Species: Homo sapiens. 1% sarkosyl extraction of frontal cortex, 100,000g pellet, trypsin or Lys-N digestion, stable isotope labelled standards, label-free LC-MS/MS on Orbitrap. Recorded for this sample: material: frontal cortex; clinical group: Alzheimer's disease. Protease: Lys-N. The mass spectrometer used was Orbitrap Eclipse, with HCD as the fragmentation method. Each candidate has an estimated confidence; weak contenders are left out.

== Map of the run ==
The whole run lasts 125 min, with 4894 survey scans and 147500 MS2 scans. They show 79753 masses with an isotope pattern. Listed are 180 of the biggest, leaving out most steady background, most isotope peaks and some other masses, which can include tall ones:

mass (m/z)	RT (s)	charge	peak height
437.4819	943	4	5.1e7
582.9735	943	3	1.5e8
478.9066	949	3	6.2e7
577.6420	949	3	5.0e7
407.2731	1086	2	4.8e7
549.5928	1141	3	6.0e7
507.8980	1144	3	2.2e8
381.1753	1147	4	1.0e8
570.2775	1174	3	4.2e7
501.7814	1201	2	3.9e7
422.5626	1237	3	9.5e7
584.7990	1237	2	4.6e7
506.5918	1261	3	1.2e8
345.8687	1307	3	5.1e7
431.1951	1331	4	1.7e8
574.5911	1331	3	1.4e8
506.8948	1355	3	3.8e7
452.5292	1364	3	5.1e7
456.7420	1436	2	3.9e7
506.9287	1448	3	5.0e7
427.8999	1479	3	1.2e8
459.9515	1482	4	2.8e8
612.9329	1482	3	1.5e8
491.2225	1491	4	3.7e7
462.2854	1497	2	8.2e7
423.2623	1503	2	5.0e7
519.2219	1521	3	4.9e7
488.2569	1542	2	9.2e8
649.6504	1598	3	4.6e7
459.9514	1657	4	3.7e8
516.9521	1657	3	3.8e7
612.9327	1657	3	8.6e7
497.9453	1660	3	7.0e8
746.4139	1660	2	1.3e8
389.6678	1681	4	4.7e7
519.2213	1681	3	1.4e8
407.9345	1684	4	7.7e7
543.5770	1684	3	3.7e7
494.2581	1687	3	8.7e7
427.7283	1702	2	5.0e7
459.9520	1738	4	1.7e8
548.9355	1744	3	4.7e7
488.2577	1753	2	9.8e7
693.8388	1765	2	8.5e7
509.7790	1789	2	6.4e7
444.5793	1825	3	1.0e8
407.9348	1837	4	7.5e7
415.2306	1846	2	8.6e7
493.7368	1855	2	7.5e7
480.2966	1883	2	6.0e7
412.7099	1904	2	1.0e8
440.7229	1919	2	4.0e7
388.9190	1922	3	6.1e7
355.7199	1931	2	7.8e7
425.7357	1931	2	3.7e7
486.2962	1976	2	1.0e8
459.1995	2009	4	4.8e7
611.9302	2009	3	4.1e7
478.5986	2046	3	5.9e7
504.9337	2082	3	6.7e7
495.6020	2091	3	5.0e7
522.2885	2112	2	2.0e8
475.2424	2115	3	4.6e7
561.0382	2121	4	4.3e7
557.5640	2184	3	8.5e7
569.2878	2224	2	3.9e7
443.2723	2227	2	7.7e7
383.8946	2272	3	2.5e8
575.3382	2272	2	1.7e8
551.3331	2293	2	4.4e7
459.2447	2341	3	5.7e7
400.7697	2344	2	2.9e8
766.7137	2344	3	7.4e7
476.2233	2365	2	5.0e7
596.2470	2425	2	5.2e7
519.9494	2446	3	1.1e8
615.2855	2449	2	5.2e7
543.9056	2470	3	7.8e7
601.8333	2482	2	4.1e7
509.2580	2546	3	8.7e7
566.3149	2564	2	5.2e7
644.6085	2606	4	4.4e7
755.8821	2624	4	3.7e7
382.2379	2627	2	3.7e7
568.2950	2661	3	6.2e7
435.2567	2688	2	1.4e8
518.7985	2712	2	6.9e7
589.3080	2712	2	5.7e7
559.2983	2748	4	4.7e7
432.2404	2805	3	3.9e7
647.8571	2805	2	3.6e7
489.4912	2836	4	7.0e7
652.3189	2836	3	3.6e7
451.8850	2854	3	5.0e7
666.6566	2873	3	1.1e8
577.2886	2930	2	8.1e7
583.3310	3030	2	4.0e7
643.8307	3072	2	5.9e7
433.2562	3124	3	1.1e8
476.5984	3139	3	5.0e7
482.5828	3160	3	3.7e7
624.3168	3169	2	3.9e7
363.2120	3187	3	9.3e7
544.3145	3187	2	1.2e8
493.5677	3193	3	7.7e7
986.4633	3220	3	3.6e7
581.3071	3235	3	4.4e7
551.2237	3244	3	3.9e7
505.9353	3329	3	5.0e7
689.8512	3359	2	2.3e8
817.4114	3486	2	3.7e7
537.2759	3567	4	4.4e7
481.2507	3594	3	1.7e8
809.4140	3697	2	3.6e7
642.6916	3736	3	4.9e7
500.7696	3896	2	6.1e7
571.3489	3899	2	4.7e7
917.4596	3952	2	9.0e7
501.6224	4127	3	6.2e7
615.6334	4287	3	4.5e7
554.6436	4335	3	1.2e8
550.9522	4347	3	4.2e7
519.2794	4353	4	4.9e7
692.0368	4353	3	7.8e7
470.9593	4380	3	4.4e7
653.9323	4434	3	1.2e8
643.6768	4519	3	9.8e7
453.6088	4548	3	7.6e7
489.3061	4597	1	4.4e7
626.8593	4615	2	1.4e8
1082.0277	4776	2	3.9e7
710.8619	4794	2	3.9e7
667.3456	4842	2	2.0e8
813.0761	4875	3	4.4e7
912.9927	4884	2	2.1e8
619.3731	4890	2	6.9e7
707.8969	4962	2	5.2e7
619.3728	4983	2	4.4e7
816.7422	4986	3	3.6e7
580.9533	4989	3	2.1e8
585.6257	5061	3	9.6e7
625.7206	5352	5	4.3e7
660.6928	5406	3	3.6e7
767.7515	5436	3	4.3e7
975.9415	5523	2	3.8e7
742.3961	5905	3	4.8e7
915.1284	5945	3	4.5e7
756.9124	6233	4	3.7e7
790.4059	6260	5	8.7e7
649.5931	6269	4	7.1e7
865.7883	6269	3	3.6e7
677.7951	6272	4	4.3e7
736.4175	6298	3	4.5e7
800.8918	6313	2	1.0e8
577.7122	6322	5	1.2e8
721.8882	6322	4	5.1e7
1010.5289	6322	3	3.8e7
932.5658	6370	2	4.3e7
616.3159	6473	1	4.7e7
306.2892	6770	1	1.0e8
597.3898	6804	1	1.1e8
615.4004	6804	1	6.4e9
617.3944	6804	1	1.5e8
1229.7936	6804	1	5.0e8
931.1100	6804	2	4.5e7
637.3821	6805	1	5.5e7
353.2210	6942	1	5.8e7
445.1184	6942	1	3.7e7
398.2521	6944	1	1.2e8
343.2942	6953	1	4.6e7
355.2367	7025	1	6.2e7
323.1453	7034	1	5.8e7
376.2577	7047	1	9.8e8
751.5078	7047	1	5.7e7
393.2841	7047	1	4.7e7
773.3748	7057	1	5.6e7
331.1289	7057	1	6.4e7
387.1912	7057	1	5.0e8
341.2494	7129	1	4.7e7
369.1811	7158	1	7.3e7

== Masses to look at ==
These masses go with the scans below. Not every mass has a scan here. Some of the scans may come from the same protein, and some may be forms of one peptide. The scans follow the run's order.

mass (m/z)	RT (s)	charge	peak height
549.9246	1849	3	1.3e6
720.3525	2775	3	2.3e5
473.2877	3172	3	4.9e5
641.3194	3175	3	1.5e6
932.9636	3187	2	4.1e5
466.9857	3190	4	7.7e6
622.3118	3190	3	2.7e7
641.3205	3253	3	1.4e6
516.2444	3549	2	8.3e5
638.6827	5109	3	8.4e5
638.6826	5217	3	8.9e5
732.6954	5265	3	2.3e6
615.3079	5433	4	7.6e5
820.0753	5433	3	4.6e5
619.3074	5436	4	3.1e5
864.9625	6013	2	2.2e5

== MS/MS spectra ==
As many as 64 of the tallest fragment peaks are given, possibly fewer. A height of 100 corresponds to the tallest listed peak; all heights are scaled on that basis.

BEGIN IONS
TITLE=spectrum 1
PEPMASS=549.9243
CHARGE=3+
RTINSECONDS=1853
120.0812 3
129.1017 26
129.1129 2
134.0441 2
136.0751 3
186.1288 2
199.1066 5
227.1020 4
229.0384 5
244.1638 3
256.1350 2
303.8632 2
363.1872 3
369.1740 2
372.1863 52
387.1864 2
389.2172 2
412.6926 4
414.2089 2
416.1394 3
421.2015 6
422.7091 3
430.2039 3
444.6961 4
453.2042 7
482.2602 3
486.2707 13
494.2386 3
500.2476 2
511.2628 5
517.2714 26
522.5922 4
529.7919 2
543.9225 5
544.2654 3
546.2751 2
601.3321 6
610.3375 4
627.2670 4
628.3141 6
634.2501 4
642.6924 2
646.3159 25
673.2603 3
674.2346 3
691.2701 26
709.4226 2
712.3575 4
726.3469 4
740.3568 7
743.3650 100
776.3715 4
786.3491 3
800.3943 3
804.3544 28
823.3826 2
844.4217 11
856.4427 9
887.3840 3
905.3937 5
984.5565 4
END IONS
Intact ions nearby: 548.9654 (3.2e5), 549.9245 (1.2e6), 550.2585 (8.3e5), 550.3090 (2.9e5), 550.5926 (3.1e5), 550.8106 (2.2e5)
Fragment annotation: y6 743.3650; y6++ 372.1863; b7 804.3544; y4 517.2714; b6 691.2701; y5 646.3159; y7 844.4217; b8++ 453.2042; b7-CH4SO 740.3568; parent-H2O+++ 543.9225; TP internal 199.1066; b8 905.3937; PEQR internal 511.2628; b8-NH3++ 444.6961; y6-NH3 726.3469; PE internal 227.1020; b5 634.2501; b6-CH4SO 627.2670; y6-H2O++ 363.1872; NEDG internal 416.1394; b7-H2O 786.3491; b8-H2O 887.3840; b6-NH3 674.2346; y7++ 422.7091; b6-H2O 673.2603; y3 389.2172; EQR internal 414.2089; y4-NH3 500.2476; Imm-R 129.1129; y1 134.0441; DGLT internal 387.1864
Plausible peptides:
1. KM(ox)NEDGLTPEQRVD (99%)
Protein: Visinin-like protein 1 (VSNL1, P62760)

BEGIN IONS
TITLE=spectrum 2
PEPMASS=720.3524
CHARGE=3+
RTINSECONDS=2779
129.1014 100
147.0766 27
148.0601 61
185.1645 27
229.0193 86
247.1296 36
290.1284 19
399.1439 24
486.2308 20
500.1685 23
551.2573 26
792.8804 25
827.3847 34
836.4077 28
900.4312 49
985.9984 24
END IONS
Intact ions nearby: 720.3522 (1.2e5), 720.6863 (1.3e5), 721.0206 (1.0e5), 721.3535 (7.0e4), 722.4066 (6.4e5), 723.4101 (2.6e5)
Fragment annotation: y1 148.0601; b15++ 900.4312; y2 247.1296; b14-H2O++ 827.3847; b14++ 836.4077; b9++ 551.2573; b13++ 792.8804
Plausible peptides:
1. KQLDDKDEEINQQSQLVE (90%)
Protein: Kinesin-1 heavy chain (KIF5B, P33176)

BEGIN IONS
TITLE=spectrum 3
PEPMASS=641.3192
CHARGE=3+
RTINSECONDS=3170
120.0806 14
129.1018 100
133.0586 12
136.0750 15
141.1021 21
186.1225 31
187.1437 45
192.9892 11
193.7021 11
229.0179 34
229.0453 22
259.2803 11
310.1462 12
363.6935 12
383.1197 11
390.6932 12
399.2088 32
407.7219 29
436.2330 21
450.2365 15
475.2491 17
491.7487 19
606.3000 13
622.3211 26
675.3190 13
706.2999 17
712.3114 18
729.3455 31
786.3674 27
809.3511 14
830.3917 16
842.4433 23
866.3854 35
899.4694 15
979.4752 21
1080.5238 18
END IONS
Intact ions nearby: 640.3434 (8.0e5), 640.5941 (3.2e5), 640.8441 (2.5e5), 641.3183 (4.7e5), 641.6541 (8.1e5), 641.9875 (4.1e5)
Fragment annotation: y7 866.3854; b6 729.3455; b3++ 186.1225; y5 622.3211; b7 842.4433; y8 979.4752; y9 1080.5238; y4 475.2491; Imm-F 120.0806
Plausible peptides:
1. KNKDDQITLDEFK(cam)EAA (20%)
2. KNKDDQITLDEFKE(cam)AA (20%)
Protein: Visinin-like protein 1 (VSNL1, P62760), if the peptide is right

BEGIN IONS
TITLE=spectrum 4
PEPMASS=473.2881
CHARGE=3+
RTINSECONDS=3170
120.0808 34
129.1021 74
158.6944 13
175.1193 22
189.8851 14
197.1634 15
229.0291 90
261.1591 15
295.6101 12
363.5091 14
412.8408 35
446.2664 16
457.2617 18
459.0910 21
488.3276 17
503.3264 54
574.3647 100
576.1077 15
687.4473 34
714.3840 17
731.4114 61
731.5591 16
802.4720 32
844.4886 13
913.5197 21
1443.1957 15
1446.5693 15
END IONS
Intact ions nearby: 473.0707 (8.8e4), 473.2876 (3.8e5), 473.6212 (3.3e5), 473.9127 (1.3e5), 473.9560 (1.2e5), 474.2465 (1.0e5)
Fragment annotation: y5 574.3647; y1-H2O 129.1021; b6 731.4114; y4 503.3264; y6 687.4473; Imm-F 120.0808; y7 802.4720; y8-NH3 913.5197; y8-NH3++ 457.2617; b6-NH3 714.3840; b4 488.3276; LF internal 261.1591; b7 844.4886
Plausible peptides:
1. KLFVQDLATRVK (90%)
Protein: Kinesin-1 heavy chain (KIF5B, P33176)

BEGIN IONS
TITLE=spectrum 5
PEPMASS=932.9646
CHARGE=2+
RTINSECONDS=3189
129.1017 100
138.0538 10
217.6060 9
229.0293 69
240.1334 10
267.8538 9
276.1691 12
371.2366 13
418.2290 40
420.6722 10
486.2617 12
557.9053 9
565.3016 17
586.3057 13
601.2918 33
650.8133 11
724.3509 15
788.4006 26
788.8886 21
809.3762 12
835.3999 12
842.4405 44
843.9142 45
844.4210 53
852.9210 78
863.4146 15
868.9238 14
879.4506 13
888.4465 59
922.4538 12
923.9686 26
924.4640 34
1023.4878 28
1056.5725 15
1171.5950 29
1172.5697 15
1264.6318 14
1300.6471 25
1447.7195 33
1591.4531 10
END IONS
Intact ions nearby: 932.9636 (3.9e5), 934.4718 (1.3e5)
Fragment annotation: b14++ 852.9210; b15++ 888.4465; b14-NH3++ 844.4210; b14-H2O++ 843.9142; b7 842.4405; y4 418.2290; parent-NH3++ 924.4640; b12 1447.7195; b5 601.2918; b10 1171.5950; y9 1023.4878; b13++ 788.4006; parent-H2O++ 923.9686; b11 1300.6471; y5 565.3016; b9 1056.5725; b12++ 724.3509; y15++ 868.9238; y11 1264.6318; b10++ 586.3057; b15-H2O++ 879.4506; b3 371.2366; FK internal 276.1691; y7 809.3762; y8 922.4538; b4 486.2617; b11++ 650.8133
Plausible peptides:
1. KNKDDQITLDEFKEAA (99%)
Protein: Visinin-like protein 1 (VSNL1, P62760)

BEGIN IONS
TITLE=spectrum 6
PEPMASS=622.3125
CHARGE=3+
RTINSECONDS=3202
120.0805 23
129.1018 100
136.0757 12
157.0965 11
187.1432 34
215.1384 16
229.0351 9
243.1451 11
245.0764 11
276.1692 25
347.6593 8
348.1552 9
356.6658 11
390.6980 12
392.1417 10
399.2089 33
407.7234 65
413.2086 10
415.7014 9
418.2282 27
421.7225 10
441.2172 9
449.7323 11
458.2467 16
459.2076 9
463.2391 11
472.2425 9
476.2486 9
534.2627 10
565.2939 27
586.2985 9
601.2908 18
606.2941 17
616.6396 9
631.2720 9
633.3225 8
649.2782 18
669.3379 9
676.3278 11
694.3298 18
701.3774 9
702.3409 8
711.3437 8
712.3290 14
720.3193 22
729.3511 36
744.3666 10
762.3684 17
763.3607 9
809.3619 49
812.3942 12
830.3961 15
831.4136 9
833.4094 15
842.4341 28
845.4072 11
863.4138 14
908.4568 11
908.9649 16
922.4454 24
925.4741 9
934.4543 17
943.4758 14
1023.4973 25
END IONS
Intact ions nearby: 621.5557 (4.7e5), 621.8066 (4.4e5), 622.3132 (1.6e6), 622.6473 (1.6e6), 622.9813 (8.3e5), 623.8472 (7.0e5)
The same neutral mass as scan 5, in a different charge state and at about the same time. The peaks in common include that scan's b5, b7, b10++, y4, y5, y7, y8 and y9.
Fragment annotation: y7 809.3619; b6 729.3511; b7 842.4341; y4 418.2282; y5 565.2939; y9 1023.4973; y8 922.4454; Imm-F 120.0805; y6 694.3298; b5 601.2908; b6-NH3 712.3290; b8 943.4758; b6-NH3++ 356.6658; b8-H2O++ 463.2391; y6-H2O 676.3278; b2 243.1451; b7-NH3++ 413.2086; b7++ 421.7225; DEF internal 392.1417; b10++ 586.2985; parent-NH3+++ 616.6396; b8-H2O 925.4741; b8++ 472.2425; FKEA internal 476.2486; TLDE internal 459.2076; b6-H2O 711.3437
Plausible peptides:
1. KNKDDQITLDEFKEAA (99%)
Protein: Visinin-like protein 1 (VSNL1, P62760)

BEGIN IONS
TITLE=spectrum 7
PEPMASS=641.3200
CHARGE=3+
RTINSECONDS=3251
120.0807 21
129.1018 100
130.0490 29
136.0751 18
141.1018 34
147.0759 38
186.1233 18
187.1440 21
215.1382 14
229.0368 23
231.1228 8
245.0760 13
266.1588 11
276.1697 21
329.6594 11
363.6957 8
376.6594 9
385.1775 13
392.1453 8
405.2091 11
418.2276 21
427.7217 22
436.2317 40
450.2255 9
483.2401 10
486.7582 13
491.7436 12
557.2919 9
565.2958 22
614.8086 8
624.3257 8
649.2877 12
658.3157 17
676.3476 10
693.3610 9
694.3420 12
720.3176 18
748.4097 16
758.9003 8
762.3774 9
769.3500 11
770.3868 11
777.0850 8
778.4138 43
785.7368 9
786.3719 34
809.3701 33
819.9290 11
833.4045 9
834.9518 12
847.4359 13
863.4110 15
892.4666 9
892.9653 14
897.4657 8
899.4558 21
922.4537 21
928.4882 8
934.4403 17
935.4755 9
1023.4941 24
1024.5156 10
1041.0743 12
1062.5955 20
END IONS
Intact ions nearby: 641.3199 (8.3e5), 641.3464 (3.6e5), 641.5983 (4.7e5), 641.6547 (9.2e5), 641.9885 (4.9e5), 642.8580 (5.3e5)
Fragment annotation: b6 786.3719; y7 809.3701; y9 1023.4941; y5 565.2958; y8 922.4537; Imm-F 120.0807; y4 418.2276; b7 899.4558; b3++ 186.1233; b5 658.3157; b6-NH3++ 385.1775; b8-H2O++ 491.7436; y6 694.3420; EFK internal 405.2091; b5++ 329.6594; b6-NH3 769.3500; b7++ 450.2255; b9++ 557.2919; b10++ 614.8086; DEF internal 392.1453
Plausible peptides:
1. KNKD(cam)DQITLDEFKEAA (20%)
2. KNKDD(cam)QITLDEFKEAA (20%)
3. KNK(cam)DDQITLDEFKEAA (15%)
4. (cam)-KNKDDQITLDEFKEAA (15%)
Protein: Visinin-like protein 1 (VSNL1, P62760), if the peptide is right

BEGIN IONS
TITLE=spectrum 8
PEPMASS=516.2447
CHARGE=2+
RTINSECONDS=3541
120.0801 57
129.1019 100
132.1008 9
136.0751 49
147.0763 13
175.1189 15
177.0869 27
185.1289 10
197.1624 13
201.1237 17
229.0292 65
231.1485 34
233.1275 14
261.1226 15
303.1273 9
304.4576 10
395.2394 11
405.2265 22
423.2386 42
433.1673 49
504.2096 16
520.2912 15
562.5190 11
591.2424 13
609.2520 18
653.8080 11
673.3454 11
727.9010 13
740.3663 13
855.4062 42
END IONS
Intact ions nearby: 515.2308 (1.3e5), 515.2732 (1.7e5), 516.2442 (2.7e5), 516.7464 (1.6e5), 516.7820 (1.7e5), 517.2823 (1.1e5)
Fragment annotation: Imm-F 120.0801; Imm-Y 136.0751; b3 423.2386; b7 855.4062; y2 177.0869; b3-H2O 405.2265; y6 609.2520; PYGDA internal 504.2096; PY internal 261.1226; b4 520.2912; PY-CO internal 233.1275; y6-H2O 591.2424; a3 395.2394
Plausible peptides:
1. KFFPYGDAS (99%)
Protein: Visinin-like protein 1 (VSNL1, P62760) (or a close relative)

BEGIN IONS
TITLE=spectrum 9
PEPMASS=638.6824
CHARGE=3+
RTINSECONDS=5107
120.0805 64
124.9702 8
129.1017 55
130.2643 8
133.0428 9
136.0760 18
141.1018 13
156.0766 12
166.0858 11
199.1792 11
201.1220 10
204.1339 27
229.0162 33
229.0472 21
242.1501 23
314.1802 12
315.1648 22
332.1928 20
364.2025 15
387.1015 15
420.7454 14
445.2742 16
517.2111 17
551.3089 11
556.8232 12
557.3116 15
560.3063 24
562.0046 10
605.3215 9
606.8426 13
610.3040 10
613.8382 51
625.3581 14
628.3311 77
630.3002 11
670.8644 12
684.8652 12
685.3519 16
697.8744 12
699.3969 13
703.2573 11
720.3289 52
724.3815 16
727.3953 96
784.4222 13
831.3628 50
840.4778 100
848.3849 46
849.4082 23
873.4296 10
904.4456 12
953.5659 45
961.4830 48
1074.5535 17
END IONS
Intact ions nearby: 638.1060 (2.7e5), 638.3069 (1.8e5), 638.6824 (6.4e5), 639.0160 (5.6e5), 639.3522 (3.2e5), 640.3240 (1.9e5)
Fragment annotation: none made
Plausible peptides: none found

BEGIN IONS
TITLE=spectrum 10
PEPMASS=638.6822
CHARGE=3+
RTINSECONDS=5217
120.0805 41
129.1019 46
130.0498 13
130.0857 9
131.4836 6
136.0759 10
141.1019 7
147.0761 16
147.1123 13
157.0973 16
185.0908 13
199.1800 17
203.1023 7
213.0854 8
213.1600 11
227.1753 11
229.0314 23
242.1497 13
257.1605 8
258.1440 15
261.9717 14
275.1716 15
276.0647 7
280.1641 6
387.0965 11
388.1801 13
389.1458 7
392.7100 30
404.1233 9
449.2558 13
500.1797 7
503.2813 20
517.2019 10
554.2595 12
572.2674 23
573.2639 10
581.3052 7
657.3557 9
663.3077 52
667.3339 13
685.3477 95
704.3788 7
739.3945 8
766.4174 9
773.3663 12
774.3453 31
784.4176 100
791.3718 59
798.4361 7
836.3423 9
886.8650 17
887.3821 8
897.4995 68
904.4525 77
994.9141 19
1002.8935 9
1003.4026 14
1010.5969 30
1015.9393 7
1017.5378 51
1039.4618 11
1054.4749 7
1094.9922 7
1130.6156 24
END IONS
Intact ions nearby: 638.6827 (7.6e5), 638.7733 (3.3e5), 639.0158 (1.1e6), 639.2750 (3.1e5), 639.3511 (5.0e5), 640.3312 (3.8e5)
Fragment annotation: b7 784.4176; b6 685.3477; y7 904.4525; b8 897.4995; y6 791.3718; y5 663.3077; y8 1017.5378; y1-H2O 129.1019; y6-NH3 774.3453; b7++ 392.7100; b9 1010.5969; y9 1130.6156; b5 572.2674; y4 503.2813; LL-CO internal 199.1800; PS-CO internal 157.0973; y2 275.1716; y2-NH3 258.1440; b6-H2O 667.3339; b8++ 449.2558; b3 388.1801; LQ internal 242.1497; y1 147.1123; PS internal 185.0908; y6-H2O 773.3663; b5-H2O 554.2595; IV internal 213.1600; LL internal 227.1753; LQC(cam)D internal 517.2019; y1-NH3 130.0857; QC(cam)D internal 404.1233; b7-H2O 766.4174; a6 657.3557; y2-H2O 257.1605; C(cam)D internal 276.0647; C(cam)DI internal 389.1458
Plausible peptides:
1. KSD(cam)PSIVLLLQC(cam)DIQK (45%)
2. (cam)-KSDPSIVLLLQC(cam)DIQK (20%)
3. K(cam)SDPSIVLLLQC(cam)DIQK (5%)
Protein: Visinin-like protein 1 (VSNL1, P62760), if the peptide is right

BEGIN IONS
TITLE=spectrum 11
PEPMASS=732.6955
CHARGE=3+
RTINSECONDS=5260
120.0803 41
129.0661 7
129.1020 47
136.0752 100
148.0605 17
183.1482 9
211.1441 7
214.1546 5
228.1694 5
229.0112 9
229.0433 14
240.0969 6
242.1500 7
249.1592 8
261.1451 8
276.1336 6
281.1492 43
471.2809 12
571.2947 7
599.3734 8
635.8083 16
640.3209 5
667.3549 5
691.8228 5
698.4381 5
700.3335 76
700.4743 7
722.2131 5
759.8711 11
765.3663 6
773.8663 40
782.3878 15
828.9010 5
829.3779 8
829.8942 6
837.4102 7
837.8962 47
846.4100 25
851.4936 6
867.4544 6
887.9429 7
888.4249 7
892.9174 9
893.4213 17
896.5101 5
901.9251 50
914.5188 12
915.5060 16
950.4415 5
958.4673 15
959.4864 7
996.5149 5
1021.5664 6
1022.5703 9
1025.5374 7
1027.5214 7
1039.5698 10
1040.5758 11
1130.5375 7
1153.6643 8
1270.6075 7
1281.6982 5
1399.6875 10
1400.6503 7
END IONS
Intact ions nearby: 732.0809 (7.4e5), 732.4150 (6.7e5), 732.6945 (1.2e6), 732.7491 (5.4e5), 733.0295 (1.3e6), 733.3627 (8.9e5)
Fragment annotation: Imm-Y 136.0752; b12++ 700.3335; b15++ 901.9251; b14++ 837.8962; y2 281.1492; Imm-F 120.0803; b13++ 773.8663; b15-NH3++ 893.4213; b11++ 635.8083; b16++ 958.4673; b15-H2O++ 892.9174; b14-NH3++ 829.3779; b10++ 571.2947; QL internal 242.1500; b11 1270.6075; FQ internal 276.1336; b12-NH3++ 691.8228; QL-CO internal 214.1546
Plausible peptides:
1. KDC(cam)PSGRLNLEEFQQLYV (90%)
Protein: Visinin-like protein 1 (VSNL1, P62760)
Apparently also in the isolation window: KIGPILDNSTLQSEVKPILE, 3+, precursor 732.08. Ions: y1 148.0605; y2 261.1451; y4 471.2809; y5 599.3734; y6 698.4381; b8 851.4936; y8 914.5188; b10 1039.5698

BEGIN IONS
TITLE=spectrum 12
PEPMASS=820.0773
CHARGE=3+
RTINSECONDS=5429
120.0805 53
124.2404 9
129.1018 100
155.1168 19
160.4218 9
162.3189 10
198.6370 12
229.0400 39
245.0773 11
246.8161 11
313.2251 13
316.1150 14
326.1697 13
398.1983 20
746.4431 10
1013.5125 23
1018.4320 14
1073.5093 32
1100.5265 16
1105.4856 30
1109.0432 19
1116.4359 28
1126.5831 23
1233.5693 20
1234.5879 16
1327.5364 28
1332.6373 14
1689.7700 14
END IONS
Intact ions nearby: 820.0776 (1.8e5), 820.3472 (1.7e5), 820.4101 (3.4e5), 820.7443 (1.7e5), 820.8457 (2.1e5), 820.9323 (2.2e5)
Fragment annotation: Imm-F 120.0805; y18++ 1073.5093; y9 1105.4856; b10 1126.5831; b9 1013.5125; y10 1233.5693; y3 398.1983; y19++ 1109.0432; y19-NH3++ 1100.5265; y8 1018.4320; y14 1689.7700; y11 1332.6373; PEV internal 326.1697; b3 313.2251; ED internal 245.0773
Plausible peptides:
1. KLAPEVMEDLVKSTEFNEHEL (90%)
Protein: Visinin-like protein 1 (VSNL1, P62760)

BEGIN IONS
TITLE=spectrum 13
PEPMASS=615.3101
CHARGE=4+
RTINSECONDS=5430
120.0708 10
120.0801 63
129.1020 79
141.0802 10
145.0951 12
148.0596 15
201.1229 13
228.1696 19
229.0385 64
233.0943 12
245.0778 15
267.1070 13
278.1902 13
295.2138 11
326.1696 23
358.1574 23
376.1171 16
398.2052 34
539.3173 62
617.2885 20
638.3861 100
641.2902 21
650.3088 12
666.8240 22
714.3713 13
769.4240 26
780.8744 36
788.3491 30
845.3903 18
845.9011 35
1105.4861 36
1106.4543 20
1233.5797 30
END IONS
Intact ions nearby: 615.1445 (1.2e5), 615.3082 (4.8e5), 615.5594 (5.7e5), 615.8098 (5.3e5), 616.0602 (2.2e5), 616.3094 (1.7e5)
The same neutral mass as scan 12, in a different charge state and at about the same time. The peaks in common include that scan's y3, y9 and y10.
Fragment annotation: b6 638.3861; Imm-F 120.0801; b5 539.3173; y13++ 780.8744; y9 1105.4861; y3 398.2052; y10 1233.5797; y6 788.3491; b7 769.4240; EDL internal 358.1574; PEV internal 326.1696; y11++ 666.8240; y5 641.2902; y10++ 617.2885; VK internal 228.1696; y14++ 845.3903; MED internal 376.1171; ED internal 245.0778; EH internal 267.1070; y12-H2O++ 714.3713; b3-H2O 295.2138
Plausible peptides:
1. KLAPEVMEDLVKSTEFNEHEL (99%)
Protein: Visinin-like protein 1 (VSNL1, P62760)

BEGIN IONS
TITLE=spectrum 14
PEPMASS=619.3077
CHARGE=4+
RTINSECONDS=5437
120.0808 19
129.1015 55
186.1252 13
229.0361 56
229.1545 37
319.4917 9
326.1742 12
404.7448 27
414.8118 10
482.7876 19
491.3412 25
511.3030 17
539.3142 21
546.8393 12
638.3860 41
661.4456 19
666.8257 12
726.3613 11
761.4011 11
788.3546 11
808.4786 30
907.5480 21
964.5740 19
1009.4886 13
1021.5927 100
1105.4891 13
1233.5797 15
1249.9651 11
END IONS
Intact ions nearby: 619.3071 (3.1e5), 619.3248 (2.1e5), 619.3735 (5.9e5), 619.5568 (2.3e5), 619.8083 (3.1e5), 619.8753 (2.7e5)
Against scan 13, this peptide measures about 15.99 Da heavier. The peaks in common include scan 13's b5, b6, y6, y9, y10 and y11++.
Fragment annotation: b6 638.3860; b5 539.3142; Imm-F 120.0808; y10 1233.5797; y9 1105.4891; y11++ 666.8257; y6 788.3546
Plausible peptides:
1. KLAPEVM(ox)EDLVKSTEFNEHEL (90%)
Protein: Visinin-like protein 1 (VSNL1, P62760)

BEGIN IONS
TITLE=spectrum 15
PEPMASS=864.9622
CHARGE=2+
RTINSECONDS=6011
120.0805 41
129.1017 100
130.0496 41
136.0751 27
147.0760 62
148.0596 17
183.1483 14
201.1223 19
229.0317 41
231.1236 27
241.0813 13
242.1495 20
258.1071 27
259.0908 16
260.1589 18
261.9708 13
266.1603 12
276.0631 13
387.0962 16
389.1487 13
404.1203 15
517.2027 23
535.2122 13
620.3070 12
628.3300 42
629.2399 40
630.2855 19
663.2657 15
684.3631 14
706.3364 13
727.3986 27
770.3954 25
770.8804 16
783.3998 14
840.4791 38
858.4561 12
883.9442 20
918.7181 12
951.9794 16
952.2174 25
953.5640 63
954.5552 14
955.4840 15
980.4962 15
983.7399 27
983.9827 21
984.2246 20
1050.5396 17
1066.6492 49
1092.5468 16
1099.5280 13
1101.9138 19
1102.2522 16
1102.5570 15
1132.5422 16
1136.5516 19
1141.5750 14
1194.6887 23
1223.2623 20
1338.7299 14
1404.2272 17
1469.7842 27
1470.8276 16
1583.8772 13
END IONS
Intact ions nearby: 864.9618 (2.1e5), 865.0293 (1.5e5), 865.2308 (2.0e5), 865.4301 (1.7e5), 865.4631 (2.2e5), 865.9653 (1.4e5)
Fragment annotation: b9 953.5640; y1 147.0760; b10 1066.6492; b6 628.3300; y1-NH3 130.0496; b8 840.4791; b7 727.3986; b13 1469.7842; y4-H2O 517.2027; b11 1194.6887; y2-H2O 242.1495; y2 260.1589; QC(cam)D internal 404.1203; y5 663.2657; y4 535.2122; C(cam)DI internal 389.1487
Plausible peptides:
1. KSDPSIVLLLQC(cam)DIQ (99%)
Protein: Visinin-like protein 1 (VSNL1, P62760)

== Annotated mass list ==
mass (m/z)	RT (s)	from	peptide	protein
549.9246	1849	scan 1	KM(ox)NEDGLTPEQRVD	VSNL1
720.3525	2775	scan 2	KQLDDKDEEINQQSQLVE	KIF5B
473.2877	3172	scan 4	KLFVQDLATRVK	KIF5B
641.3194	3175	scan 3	KNKDDQITLDEFK(cam)EAA (only a guess)	VSNL1, if the peptide is right
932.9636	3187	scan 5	KNKDDQITLDEFKEAA	VSNL1
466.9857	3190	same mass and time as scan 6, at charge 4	KNKDDQITLDEFKEAA	VSNL1
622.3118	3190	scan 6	KNKDDQITLDEFKEAA	VSNL1
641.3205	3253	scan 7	KNKD(cam)DQITLDEFKEAA (only a guess)	VSNL1, if the peptide is right
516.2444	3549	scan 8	KFFPYGDAS	VSNL1 (or a close relative)
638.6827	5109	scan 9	unknown	-
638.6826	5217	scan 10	KSD(cam)PSIVLLLQC(cam)DIQK (only a guess)	VSNL1, if the peptide is right
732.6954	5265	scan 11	KDC(cam)PSGRLNLEEFQQLYV	VSNL1
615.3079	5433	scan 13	KLAPEVMEDLVKSTEFNEHEL	VSNL1
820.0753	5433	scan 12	KLAPEVMEDLVKSTEFNEHEL	VSNL1
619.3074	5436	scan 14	KLAPEVM(ox)EDLVKSTEFNEHEL	VSNL1
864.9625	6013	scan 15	KSDPSIVLLLQC(cam)DIQ	VSNL1

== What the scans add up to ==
- Scans 1, 5, 6, 8, 11, 12, 13, 14 and 15: 6 peptides of Visinin-like protein 1 (VSNL1, P62760). These scans cover residues 7-27, 36-62, 139-152 and 160-190 of its 191 residues. 1 of the peptides could also come from a close relative. Scans 3, 7 and 10 may belong here too.
- Scans 2 and 4: 2 peptides of Kinesin-1 heavy chain (KIF5B, P33176). These scans cover residues 430-447 and 801-812 of its 963 residues.